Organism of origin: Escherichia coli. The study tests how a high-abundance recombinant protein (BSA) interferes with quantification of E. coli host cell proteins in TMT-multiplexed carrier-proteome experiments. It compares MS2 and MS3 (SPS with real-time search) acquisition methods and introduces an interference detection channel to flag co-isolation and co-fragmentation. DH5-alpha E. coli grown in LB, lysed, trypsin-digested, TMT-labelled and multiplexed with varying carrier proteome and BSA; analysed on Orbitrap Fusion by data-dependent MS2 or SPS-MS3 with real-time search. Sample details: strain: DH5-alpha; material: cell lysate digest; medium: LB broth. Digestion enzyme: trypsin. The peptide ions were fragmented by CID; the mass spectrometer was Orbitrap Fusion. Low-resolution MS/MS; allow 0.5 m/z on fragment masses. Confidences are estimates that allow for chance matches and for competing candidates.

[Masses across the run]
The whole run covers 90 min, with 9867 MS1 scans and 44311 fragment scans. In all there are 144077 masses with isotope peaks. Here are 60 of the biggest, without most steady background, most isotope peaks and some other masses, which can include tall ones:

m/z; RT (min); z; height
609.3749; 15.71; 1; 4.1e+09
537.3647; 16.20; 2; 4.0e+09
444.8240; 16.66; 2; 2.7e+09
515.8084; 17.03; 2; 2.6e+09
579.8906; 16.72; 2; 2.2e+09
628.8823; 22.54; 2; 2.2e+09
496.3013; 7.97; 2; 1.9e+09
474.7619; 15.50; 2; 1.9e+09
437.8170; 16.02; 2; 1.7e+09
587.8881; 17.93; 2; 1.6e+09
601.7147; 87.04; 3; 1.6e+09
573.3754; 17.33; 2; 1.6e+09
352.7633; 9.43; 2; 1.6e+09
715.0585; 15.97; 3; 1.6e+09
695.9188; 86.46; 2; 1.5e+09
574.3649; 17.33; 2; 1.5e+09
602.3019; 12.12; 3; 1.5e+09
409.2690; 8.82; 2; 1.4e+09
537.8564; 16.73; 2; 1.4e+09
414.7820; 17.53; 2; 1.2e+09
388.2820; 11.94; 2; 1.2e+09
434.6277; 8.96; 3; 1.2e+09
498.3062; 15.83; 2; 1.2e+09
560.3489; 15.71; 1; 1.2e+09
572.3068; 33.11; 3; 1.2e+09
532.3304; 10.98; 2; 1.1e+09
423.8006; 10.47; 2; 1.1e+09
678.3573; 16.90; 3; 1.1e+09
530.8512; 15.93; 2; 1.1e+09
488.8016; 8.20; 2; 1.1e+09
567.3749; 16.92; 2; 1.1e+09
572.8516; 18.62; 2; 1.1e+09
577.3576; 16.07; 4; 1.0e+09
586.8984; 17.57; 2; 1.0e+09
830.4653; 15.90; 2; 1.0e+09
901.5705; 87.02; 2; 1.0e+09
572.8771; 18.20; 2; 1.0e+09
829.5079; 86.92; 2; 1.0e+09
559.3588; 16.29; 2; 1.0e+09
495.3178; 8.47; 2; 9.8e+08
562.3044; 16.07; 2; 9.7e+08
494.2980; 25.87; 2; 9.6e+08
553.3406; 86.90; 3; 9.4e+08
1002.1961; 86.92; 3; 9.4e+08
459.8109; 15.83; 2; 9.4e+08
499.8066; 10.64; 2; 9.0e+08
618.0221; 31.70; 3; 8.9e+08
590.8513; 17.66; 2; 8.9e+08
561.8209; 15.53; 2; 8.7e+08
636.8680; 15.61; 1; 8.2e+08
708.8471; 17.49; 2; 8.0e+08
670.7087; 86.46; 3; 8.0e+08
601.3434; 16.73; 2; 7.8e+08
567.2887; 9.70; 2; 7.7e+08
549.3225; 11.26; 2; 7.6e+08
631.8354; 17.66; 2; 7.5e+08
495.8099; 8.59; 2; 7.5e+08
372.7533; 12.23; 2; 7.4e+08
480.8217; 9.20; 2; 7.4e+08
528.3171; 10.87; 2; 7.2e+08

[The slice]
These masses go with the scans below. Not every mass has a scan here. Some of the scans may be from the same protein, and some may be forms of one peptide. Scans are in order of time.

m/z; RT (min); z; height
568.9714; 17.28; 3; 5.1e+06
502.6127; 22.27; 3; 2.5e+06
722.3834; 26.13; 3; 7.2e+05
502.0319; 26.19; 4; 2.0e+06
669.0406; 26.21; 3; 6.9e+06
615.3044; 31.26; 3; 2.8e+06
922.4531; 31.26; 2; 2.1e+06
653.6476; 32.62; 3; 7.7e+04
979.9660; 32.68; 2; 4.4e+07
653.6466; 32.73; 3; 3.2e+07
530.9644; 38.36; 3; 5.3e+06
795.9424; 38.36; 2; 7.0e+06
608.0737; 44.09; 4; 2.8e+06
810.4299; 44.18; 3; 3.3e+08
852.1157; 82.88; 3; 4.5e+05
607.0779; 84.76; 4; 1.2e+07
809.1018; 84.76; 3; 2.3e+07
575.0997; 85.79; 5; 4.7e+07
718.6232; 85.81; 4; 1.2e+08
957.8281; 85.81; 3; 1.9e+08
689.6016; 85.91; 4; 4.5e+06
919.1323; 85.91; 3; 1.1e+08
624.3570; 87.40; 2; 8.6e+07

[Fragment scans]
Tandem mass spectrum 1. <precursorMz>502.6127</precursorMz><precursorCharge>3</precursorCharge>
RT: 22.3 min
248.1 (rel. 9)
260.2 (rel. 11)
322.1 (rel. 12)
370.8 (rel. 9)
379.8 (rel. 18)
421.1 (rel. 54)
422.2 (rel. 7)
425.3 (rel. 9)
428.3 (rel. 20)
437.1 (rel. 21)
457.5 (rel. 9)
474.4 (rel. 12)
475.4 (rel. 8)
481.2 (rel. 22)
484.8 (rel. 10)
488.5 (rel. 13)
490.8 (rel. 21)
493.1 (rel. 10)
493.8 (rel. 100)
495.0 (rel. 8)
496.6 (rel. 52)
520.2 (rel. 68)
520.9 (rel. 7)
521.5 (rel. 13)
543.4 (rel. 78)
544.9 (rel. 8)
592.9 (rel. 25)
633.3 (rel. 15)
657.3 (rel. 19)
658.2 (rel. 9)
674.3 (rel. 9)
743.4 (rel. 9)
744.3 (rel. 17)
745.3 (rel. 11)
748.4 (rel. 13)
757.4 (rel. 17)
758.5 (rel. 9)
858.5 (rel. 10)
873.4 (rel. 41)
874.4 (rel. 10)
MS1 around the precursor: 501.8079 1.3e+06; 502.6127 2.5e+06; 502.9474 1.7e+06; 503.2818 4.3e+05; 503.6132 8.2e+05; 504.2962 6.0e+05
Suggested sequence: (+229.16)-LGGEATDIVVM(+15.99)R (99%)
Protein: Glutamate decarboxylase beta (gadB, P69911) (or a close relative)
Interpreted peaks: [(322.1, "y2+"), (370.8, "b6-H2O++"), (379.8, "b6++"), (421.1, "y3+"), (422.2, "y3+ 13C"), (425.3, "y7++"), (428.3, "b7-H2O++"), (437.1, "b7++"), (484.8, "b8-H2O++"), (493.8, "b8++"), (496.6, "precursor-H2O+++"), (520.2, "y4+"), (543.4, "b9++"), (544.9, "y10-H2O++"), (592.9, "b10++"), (633.3, "y5+"), (657.3, "b5+"), (658.2, "b5+ 13C"), (748.4, "y6+"), (873.4, "b7+"), (874.4, "b7+ 13C")]

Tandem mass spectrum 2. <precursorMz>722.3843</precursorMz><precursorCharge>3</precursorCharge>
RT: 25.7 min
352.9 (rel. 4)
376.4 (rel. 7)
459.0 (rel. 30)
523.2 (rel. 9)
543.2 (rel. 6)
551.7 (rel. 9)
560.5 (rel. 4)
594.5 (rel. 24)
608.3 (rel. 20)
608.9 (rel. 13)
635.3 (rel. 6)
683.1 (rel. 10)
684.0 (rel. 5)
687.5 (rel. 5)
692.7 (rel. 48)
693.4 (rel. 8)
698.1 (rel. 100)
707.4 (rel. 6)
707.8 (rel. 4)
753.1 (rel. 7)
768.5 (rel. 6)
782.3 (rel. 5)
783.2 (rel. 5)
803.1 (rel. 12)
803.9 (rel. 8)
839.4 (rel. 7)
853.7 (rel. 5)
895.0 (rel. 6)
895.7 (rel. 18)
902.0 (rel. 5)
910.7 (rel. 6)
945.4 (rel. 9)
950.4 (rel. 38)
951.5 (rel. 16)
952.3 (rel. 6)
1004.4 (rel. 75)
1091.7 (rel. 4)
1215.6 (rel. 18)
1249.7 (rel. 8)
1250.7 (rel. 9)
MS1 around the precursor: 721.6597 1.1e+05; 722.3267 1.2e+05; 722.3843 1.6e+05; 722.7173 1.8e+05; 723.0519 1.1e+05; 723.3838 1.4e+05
Suggested sequence: (+229.16)-C(+57.02)TGRPDEGIPAVC(+57.02)FK(+229.16) (99%)
Protein: Glutamate decarboxylase beta (gadB, P69911) (or a close relative)
Interpreted peaks: [(352.9, "b4++"), (459.0, "b6++"), (523.2, "y2+ or b7++"), (551.7, "b8++"), (608.3, "b9++"), (683.1, "y10++ or y3+"), (692.7, "b11++"), (782.3, "y4+"), (895.7, "b14++"), (950.4, "y6+"), (951.5, "y6+ 13C"), (1215.6, "b9+"), (1249.7, "y9+")]

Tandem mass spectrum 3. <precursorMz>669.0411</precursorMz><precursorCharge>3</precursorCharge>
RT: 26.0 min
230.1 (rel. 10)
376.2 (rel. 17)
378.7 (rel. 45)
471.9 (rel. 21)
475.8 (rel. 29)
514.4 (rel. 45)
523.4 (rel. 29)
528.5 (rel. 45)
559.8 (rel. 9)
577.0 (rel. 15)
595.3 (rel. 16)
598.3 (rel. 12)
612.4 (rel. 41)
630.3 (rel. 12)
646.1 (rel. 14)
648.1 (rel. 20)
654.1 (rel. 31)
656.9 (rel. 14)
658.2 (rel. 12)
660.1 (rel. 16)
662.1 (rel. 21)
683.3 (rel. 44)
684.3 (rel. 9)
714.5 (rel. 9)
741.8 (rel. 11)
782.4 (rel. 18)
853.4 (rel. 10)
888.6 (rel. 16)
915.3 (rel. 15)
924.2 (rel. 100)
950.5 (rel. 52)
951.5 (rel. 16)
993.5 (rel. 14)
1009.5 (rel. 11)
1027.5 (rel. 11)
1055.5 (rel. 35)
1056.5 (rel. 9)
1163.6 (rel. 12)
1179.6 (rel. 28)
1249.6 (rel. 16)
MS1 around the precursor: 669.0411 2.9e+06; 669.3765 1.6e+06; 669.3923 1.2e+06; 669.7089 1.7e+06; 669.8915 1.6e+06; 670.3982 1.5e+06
Against scan 2, the neutral mass is about 160.03 Da lighter. The peaks in common include that scan's y4+, y6+ and y9+. Moved by the same mass, divided by the ion's charge: scan 2's b6++ to 378.7 (b5++ here), b8++ to 471.9 (b7++ here), b9+ to 1055.5 (b8+ here), b9++ to 528.5 (b8++ here), b11++ to 612.4 (b10++ here).
Suggested sequence: (+229.16)-TGRPDEGIPAVC(+57.02)FK(+229.16) (99%)
Protein: Glutamate decarboxylase beta (gadB, P69911) (or a close relative)
Interpreted peaks: [(376.2, "y1+"), (378.7, "b5++"), (471.9, "b7++"), (475.8, "y6++"), (523.4, "y2+ or y7-H2O++"), (528.5, "b8++"), (577.0, "b9++"), (612.4, "b10++"), (662.1, "b11++"), (683.3, "y3+"), (684.3, "y3+ 13C"), (741.8, "b12++"), (782.4, "y4+"), (853.4, "y5+"), (950.5, "y6+"), (951.5, "y6+ 13C"), (1055.5, "b8+"), (1056.5, "b8+ 13C"), (1249.6, "y9+")]

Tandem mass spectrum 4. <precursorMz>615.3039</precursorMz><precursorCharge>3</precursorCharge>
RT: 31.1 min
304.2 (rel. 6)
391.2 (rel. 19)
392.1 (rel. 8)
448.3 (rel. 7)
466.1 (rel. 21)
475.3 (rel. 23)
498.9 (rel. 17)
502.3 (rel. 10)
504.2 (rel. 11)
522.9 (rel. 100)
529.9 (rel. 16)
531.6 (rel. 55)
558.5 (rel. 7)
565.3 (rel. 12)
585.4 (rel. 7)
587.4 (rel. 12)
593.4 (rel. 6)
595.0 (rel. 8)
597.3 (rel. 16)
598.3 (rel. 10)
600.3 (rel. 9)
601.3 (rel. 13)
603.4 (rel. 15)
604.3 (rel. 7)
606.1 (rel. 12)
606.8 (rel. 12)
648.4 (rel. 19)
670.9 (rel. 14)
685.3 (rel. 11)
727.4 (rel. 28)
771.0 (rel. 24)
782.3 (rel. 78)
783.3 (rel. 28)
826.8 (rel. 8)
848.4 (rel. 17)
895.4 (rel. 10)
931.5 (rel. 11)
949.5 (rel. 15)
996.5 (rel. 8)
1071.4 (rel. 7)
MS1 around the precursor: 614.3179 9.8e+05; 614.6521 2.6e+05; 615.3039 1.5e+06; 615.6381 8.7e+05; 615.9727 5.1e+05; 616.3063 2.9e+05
Suggested sequence: (+229.16)-GEDPGYTLYDLSER (99%)
Protein: Glutamate decarboxylase beta (gadB, P69911) (or a close relative)
Interpreted peaks: [(304.2, "y2+"), (391.2, "y3+"), (448.3, "y7++"), (475.3, "b7++"), (498.9, "y8++"), (504.2, "y4+"), (522.9, "b8-H2O++"), (531.6, "b8++"), (601.3, "y5-H2O+"), (648.4, "y11-H2O++"), (670.9, "b10++"), (685.3, "b5+"), (727.4, "b11++"), (771.0, "b12++"), (782.3, "y6+"), (783.3, "y6+ 13C"), (848.4, "b6+"), (895.4, "y7+"), (949.5, "b7+"), (996.5, "y8+")]

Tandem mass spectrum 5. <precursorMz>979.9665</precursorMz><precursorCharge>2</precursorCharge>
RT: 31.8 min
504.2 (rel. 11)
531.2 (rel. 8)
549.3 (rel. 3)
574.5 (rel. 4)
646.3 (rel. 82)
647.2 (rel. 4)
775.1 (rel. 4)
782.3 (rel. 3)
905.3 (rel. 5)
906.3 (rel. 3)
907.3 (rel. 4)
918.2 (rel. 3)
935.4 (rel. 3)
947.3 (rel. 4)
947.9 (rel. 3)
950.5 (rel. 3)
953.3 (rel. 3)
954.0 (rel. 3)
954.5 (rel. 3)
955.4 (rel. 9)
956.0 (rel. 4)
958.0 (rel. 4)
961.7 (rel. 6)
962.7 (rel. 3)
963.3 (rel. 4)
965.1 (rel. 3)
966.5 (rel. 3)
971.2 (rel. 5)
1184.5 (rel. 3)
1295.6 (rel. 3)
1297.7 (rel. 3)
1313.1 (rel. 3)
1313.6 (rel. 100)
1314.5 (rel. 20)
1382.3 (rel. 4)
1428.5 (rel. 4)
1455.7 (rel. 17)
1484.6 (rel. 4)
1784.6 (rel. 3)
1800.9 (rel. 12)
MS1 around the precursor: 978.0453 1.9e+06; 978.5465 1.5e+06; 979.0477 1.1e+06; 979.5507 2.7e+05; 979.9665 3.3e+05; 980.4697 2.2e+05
Suggested sequence: (+229.16)-DGEDPGYTLYDLSER (90%)
Protein: Glutamate decarboxylase beta (gadB, P69911) (or a close relative)
Interpreted peaks: [(504.2, "y4+"), (531.2, "b3+"), (646.3, "b4+"), (647.2, "b4+ 13C"), (935.4, "a7+"), (963.3, "b7+"), (1295.6, "y11-H2O+"), (1313.6, "y11+"), (1314.5, "y11+ 13C"), (1428.5, "y12+"), (1455.7, "b11+")]

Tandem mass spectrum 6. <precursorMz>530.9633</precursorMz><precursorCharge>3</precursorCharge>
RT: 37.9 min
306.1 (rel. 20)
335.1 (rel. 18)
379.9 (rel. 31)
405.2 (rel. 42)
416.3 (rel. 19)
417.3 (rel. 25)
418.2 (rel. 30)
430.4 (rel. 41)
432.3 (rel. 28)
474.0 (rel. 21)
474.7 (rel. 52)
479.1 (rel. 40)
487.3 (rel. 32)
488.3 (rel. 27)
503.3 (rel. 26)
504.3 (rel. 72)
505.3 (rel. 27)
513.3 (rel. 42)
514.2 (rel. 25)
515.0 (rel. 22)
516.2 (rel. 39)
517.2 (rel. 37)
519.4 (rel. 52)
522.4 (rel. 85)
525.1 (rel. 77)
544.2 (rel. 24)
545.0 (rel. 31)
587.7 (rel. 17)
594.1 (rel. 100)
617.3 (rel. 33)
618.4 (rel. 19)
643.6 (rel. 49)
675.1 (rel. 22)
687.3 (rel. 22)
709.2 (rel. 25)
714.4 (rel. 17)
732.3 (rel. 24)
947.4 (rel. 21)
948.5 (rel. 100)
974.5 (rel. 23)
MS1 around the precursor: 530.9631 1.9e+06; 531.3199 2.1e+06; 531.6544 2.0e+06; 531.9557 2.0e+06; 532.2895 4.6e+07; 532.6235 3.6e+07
Suggested sequence: (+229.16)-TLGGEATDIVVMR (99%)
Protein: Glutamate decarboxylase beta (gadB, P69911) (or a close relative)
Interpreted peaks: [(306.1, "y2+"), (379.9, "b6++"), (405.2, "y3+"), (416.3, "a2+"), (417.3, "y7++"), (430.4, "b7++"), (504.3, "y4+"), (505.3, "y4+ 13C"), (525.1, "precursor-H2O+++"), (544.2, "b9++"), (594.1, "b10++"), (617.3, "y5+"), (643.6, "b11++"), (687.3, "b5+"), (709.2, "b12++"), (714.4, "y6-H2O+"), (732.3, "y6+"), (974.5, "b8+")]

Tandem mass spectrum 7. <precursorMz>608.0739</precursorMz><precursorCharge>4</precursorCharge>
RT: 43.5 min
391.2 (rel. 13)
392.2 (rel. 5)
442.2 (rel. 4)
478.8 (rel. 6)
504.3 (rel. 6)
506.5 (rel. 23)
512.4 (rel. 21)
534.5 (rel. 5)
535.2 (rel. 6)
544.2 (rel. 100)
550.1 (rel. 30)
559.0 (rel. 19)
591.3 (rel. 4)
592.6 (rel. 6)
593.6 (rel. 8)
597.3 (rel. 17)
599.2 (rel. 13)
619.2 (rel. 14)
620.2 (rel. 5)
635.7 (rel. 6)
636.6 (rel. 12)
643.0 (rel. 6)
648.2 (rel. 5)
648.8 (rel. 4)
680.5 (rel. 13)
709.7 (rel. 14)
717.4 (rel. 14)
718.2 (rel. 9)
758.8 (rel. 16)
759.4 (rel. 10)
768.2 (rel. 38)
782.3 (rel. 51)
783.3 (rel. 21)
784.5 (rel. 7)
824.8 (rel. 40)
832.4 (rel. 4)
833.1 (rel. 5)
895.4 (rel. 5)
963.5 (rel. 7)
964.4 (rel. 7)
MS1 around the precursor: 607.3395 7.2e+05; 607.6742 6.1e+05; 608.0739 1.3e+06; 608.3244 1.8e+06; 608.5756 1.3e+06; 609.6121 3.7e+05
Relative to scan 4, this peptide measures about 585.38 Da heavier. Recurring here: that scan's y3+, y4+, y6+ and y7+. Shifted by that mass, divided by the ion's charge: that scan's b7++ to 768.2 (b10++ here), b8++ to 824.8 (b11++ here), b10++ to 963.5 (b13++ here).
Suggested sequence: (+229.16)-LK(+229.16)DGEDPGYTLYDLSER (99%)
Protein: Glutamate decarboxylase beta (gadB, P69911) (or a close relative)
Interpreted peaks: [(391.2, "y3+"), (504.3, "y4+"), (559.0, "b6++"), (619.2, "y5+"), (620.2, "y5+ 13C"), (717.4, "b9++"), (758.8, "b10-H2O++"), (768.2, "b10++"), (782.3, "y6+"), (783.3, "y6+ 13C"), (824.8, "b11++"), (895.4, "y7+"), (963.5, "b13++")]

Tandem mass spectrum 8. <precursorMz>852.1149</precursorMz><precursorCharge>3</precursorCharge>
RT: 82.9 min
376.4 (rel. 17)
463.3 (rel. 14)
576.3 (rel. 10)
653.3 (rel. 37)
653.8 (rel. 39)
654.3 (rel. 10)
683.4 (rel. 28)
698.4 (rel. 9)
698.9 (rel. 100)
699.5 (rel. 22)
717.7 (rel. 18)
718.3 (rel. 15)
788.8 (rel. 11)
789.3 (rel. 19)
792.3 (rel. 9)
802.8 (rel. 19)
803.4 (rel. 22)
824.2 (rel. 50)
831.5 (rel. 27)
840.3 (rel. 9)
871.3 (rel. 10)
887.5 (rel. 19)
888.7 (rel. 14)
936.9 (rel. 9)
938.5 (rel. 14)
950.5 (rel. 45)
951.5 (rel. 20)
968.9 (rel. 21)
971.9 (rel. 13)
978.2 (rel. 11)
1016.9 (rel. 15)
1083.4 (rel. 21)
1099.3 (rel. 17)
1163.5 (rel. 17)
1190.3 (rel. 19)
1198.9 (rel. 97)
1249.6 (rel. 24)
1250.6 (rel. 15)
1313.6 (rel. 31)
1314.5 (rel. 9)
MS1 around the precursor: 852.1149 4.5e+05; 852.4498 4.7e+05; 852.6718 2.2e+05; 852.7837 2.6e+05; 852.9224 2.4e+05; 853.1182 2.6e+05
Against scan 2, this peptide measures about 389.19 Da heavier. Shared peaks include scan 2's y6+ and y9+. Shifted by that mass, divided by the ion's charge: that scan's b6++ to 653.3 (b9++ here), b9++ to 802.8 (b12++ here).
Suggested sequence: (+229.16)-EFIC(+57.02)TGRPDEGIPAVC(+57.02)FK(+229.16) (99%)
Protein: Glutamate decarboxylase beta (gadB, P69911) (or a close relative)
Interpreted peaks: [(376.4, "y1+"), (653.3, "b9++"), (683.4, "y3+"), (717.7, "b10++"), (802.8, "b12++"), (936.9, "b15++"), (950.5, "y6+"), (951.5, "y6+ 13C"), (968.9, "y15++"), (1249.6, "y9+"), (1250.6, "y9+ 13C")]

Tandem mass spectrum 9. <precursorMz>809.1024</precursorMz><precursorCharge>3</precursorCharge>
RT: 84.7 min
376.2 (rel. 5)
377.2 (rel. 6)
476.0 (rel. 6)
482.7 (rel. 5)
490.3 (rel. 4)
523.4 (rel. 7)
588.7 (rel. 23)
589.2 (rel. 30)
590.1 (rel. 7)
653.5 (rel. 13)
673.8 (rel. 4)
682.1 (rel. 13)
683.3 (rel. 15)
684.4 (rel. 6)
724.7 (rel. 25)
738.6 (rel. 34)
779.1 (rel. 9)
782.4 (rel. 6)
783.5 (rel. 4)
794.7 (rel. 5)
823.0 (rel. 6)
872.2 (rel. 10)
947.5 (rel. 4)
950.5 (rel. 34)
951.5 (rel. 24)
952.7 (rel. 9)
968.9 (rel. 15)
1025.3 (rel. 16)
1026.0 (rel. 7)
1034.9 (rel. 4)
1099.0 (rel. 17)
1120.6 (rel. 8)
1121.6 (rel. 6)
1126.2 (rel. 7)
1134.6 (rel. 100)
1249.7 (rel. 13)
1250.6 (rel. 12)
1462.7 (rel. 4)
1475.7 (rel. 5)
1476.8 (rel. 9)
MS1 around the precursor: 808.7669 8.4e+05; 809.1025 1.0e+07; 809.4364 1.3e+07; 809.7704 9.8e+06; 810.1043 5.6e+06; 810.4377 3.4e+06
Compared with scan 8, the neutral mass is about 129.04 Da lighter. Recurring here: that scan's y1+, y6+, y9+ and y15++. Moved by the same mass, divided by the ion's charge: scan 8's b9++ to 589.2 (b8++ here), b10++ to 653.5 (b9++ here), b12++ to 738.6 (b11++ here), b15++ to 872.2 (b14++ here).
Suggested sequence: (+229.16)-FIC(+57.02)TGRPDEGIPAVC(+57.02)FK(+229.16) (99%)
Protein: Glutamate decarboxylase beta (gadB, P69911) (or a close relative)
Interpreted peaks: [(376.2, "y1+"), (377.2, "b1+"), (476.0, "y6++"), (482.7, "b6++"), (490.3, "b2+"), (523.4, "y2+"), (589.2, "b8++"), (653.5, "b9++"), (682.1, "b10++"), (683.3, "y3+ or y10++"), (738.6, "b11++"), (782.4, "y4+"), (783.5, "y4+ 13C"), (872.2, "b14++"), (947.5, "b6-NH3+"), (950.5, "y6+"), (951.5, "y6+ 13C"), (968.9, "y15++"), (1025.3, "y16++ or b16++"), (1120.6, "y8+"), (1121.6, "y8+ 13C"), (1249.7, "y9+"), (1250.6, "y9+ 13C"), (1475.7, "b11+")]

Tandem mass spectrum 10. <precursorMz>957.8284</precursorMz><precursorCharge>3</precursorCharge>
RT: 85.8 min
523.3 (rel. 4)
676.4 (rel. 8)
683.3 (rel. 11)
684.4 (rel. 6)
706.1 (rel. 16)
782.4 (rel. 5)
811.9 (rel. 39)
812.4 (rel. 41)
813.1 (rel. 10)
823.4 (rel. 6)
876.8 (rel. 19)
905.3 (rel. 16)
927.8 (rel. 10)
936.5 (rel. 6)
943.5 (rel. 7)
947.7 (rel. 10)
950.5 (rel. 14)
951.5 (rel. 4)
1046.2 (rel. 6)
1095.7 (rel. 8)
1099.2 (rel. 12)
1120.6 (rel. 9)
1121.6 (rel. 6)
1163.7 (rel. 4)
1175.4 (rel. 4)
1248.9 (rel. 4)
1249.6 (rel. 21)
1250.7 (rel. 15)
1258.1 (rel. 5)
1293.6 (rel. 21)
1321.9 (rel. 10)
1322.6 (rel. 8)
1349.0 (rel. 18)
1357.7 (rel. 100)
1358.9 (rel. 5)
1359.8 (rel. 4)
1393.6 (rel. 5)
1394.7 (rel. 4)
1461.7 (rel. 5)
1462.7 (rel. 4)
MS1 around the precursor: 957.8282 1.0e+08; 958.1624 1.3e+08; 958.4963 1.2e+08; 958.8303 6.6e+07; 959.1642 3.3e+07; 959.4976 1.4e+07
Against scan 8, this peptide measures about 317.14 Da heavier. The peaks in common include that scan's y3+, y6+ and y9+. Shifted by that mass, divided by the ion's charge: scan 8's b9++ to 811.9 (b12++ here).
Suggested sequence: (+229.16)-GPYEFIC(+57.02)TGRPDEGIPAVC(+57.02)FK(+229.16) (99%)
Protein: Glutamate decarboxylase beta (gadB, P69911) (or a close relative)
Interpreted peaks: [(523.3, "y2+"), (676.4, "b4+"), (683.3, "y3+"), (684.4, "y3+ 13C"), (706.1, "b10++"), (782.4, "y4+"), (811.9, "b12++"), (823.4, "b5+"), (876.8, "b13++"), (905.3, "b14++"), (936.5, "b6+"), (950.5, "y6+"), (951.5, "y6+ 13C"), (1120.6, "y8+"), (1121.6, "y8+ 13C"), (1249.6, "y9+"), (1250.7, "y9+ 13C"), (1293.6, "y20++"), (1393.6, "b10-NH3+"), (1394.7, "b10-NH3+ 13C"), (1461.7, "y11+"), (1462.7, "y11+ 13C")]

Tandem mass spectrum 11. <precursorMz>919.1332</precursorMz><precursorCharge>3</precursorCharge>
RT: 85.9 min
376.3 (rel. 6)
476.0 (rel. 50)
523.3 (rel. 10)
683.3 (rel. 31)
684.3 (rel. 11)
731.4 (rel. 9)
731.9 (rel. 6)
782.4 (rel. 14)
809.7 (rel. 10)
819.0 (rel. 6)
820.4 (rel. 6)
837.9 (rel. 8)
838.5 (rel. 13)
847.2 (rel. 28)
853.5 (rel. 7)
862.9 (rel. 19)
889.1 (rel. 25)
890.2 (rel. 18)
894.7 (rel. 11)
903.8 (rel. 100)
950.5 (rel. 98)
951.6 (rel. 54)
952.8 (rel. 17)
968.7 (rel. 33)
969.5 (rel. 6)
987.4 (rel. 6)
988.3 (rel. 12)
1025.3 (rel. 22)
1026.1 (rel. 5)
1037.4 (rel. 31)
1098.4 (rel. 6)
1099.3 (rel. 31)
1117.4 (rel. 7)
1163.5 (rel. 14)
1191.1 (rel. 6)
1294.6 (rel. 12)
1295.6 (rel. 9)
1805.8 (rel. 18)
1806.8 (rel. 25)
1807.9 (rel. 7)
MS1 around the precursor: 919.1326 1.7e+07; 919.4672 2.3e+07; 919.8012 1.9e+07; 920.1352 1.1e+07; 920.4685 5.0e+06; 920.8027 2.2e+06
Compared with scan 10, the neutral mass is about 116.09 Da lighter. Recurring here: that scan's y2+, y3+, y4+ and y6+. Shifted by that mass, divided by the ion's charge: that scan's b6+ to 820.4 (b7+ here), b14++ to 847.2 (b15++ here).
Suggested sequence: LGPYEFIC(+57.02)TGRPDEGIPAVC(+57.02)FK(+229.16) (99%)
Protein: Glutamate decarboxylase beta (gadB, P69911) (or a close relative)
Interpreted peaks: [(376.3, "y1+"), (476.0, "y6++"), (523.3, "y2+"), (683.3, "y3+"), (684.3, "y3+ 13C"), (731.4, "y11++"), (782.4, "y4+"), (809.7, "y12++ or b14-H2O++"), (820.4, "b7+"), (847.2, "b15++"), (853.5, "y5+"), (894.7, "b16-H2O++"), (903.8, "b16++"), (950.5, "y6+"), (951.6, "y6+ 13C"), (968.7, "y15++"), (987.4, "b18++"), (1025.3, "y16++"), (1037.4, "b19++"), (1098.4, "y17++"), (1117.4, "b20++"), (1163.5, "y18++"), (1294.6, "b11+"), (1295.6, "b11+ 13C"), (1805.8, "b16+")]

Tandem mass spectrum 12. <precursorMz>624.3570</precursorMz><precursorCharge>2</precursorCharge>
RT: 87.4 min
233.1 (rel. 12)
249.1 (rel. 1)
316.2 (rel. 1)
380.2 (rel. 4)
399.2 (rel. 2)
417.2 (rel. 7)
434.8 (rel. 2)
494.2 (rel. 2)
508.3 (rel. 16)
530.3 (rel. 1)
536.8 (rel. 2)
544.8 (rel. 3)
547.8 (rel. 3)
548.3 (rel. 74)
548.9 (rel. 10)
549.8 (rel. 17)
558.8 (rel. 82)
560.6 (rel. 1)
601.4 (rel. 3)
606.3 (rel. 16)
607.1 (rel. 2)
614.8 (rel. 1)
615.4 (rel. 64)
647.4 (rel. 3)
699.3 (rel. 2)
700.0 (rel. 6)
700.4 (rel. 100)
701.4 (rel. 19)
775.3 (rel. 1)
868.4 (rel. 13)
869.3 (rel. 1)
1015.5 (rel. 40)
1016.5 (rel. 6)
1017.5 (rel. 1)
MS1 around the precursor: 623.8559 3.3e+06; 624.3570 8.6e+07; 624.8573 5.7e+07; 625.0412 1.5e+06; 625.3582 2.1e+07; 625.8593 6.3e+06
Suggested sequence: (+229.16)-GWQVPAFTL (99%)
Protein: Glutamate decarboxylase beta (gadB, P69911) (or a close relative)
Interpreted peaks: [(233.1, "y2+"), (380.2, "y3+"), (548.3, "y5+"), (601.4, "b3+"), (615.4, "precursor-H2O++"), (647.4, "y6+"), (700.4, "b4+"), (701.4, "b4+ 13C"), (868.4, "b6+"), (869.3, "b6+ 13C"), (1015.5, "b7+"), (1016.5, "b7+ 13C")]

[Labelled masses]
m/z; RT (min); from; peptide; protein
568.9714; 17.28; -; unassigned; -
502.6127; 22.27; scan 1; (+229.16)-LGGEATDIVVM(+15.99)R; gadB (or a close relative)
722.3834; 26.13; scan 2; (+229.16)-C(+57.02)TGRPDEGIPAVC(+57.02)FK(+229.16); gadB (or a close relative)
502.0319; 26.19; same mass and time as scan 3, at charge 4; (+229.16)-TGRPDEGIPAVC(+57.02)FK(+229.16); gadB (or a close relative)
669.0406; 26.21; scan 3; (+229.16)-TGRPDEGIPAVC(+57.02)FK(+229.16); gadB (or a close relative)
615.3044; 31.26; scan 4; (+229.16)-GEDPGYTLYDLSER; gadB (or a close relative)
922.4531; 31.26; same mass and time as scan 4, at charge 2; (+229.16)-GEDPGYTLYDLSER; gadB (or a close relative)
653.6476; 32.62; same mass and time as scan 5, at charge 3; (+229.16)-DGEDPGYTLYDLSER; gadB (or a close relative)
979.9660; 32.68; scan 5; (+229.16)-DGEDPGYTLYDLSER; gadB (or a close relative)
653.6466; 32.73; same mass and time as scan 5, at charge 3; (+229.16)-DGEDPGYTLYDLSER; gadB (or a close relative)
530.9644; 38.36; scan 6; (+229.16)-TLGGEATDIVVMR; gadB (or a close relative)
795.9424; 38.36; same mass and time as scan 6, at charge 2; (+229.16)-TLGGEATDIVVMR; gadB (or a close relative)
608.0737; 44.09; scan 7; (+229.16)-LK(+229.16)DGEDPGYTLYDLSER; gadB (or a close relative)
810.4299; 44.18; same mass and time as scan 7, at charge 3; (+229.16)-LK(+229.16)DGEDPGYTLYDLSER; gadB (or a close relative)
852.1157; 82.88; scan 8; (+229.16)-EFIC(+57.02)TGRPDEGIPAVC(+57.02)FK(+229.16); gadB (or a close relative)
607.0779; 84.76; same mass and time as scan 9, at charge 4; (+229.16)-FIC(+57.02)TGRPDEGIPAVC(+57.02)FK(+229.16); gadB (or a close relative)
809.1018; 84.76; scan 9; (+229.16)-FIC(+57.02)TGRPDEGIPAVC(+57.02)FK(+229.16); gadB (or a close relative)
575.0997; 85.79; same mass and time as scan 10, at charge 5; (+229.16)-GPYEFIC(+57.02)TGRPDEGIPAVC(+57.02)FK(+229.16); gadB (or a close relative)
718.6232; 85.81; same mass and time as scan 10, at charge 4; (+229.16)-GPYEFIC(+57.02)TGRPDEGIPAVC(+57.02)FK(+229.16); gadB (or a close relative)
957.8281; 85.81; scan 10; (+229.16)-GPYEFIC(+57.02)TGRPDEGIPAVC(+57.02)FK(+229.16); gadB (or a close relative)
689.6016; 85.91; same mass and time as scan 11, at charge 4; LGPYEFIC(+57.02)TGRPDEGIPAVC(+57.02)FK(+229.16); gadB (or a close relative)
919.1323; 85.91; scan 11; LGPYEFIC(+57.02)TGRPDEGIPAVC(+57.02)FK(+229.16); gadB (or a close relative)
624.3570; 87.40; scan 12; (+229.16)-GWQVPAFTL; gadB (or a close relative)

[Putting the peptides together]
- Scans 1, 2, 3, 4, 5, 6, 7, 8, 9, 10, 11 and 12: 12 peptides of Glutamate decarboxylase beta (gadB, P69911). These scans cover residues 360-398 and 403-422 of its 466 residues. Each could also come from a close relative.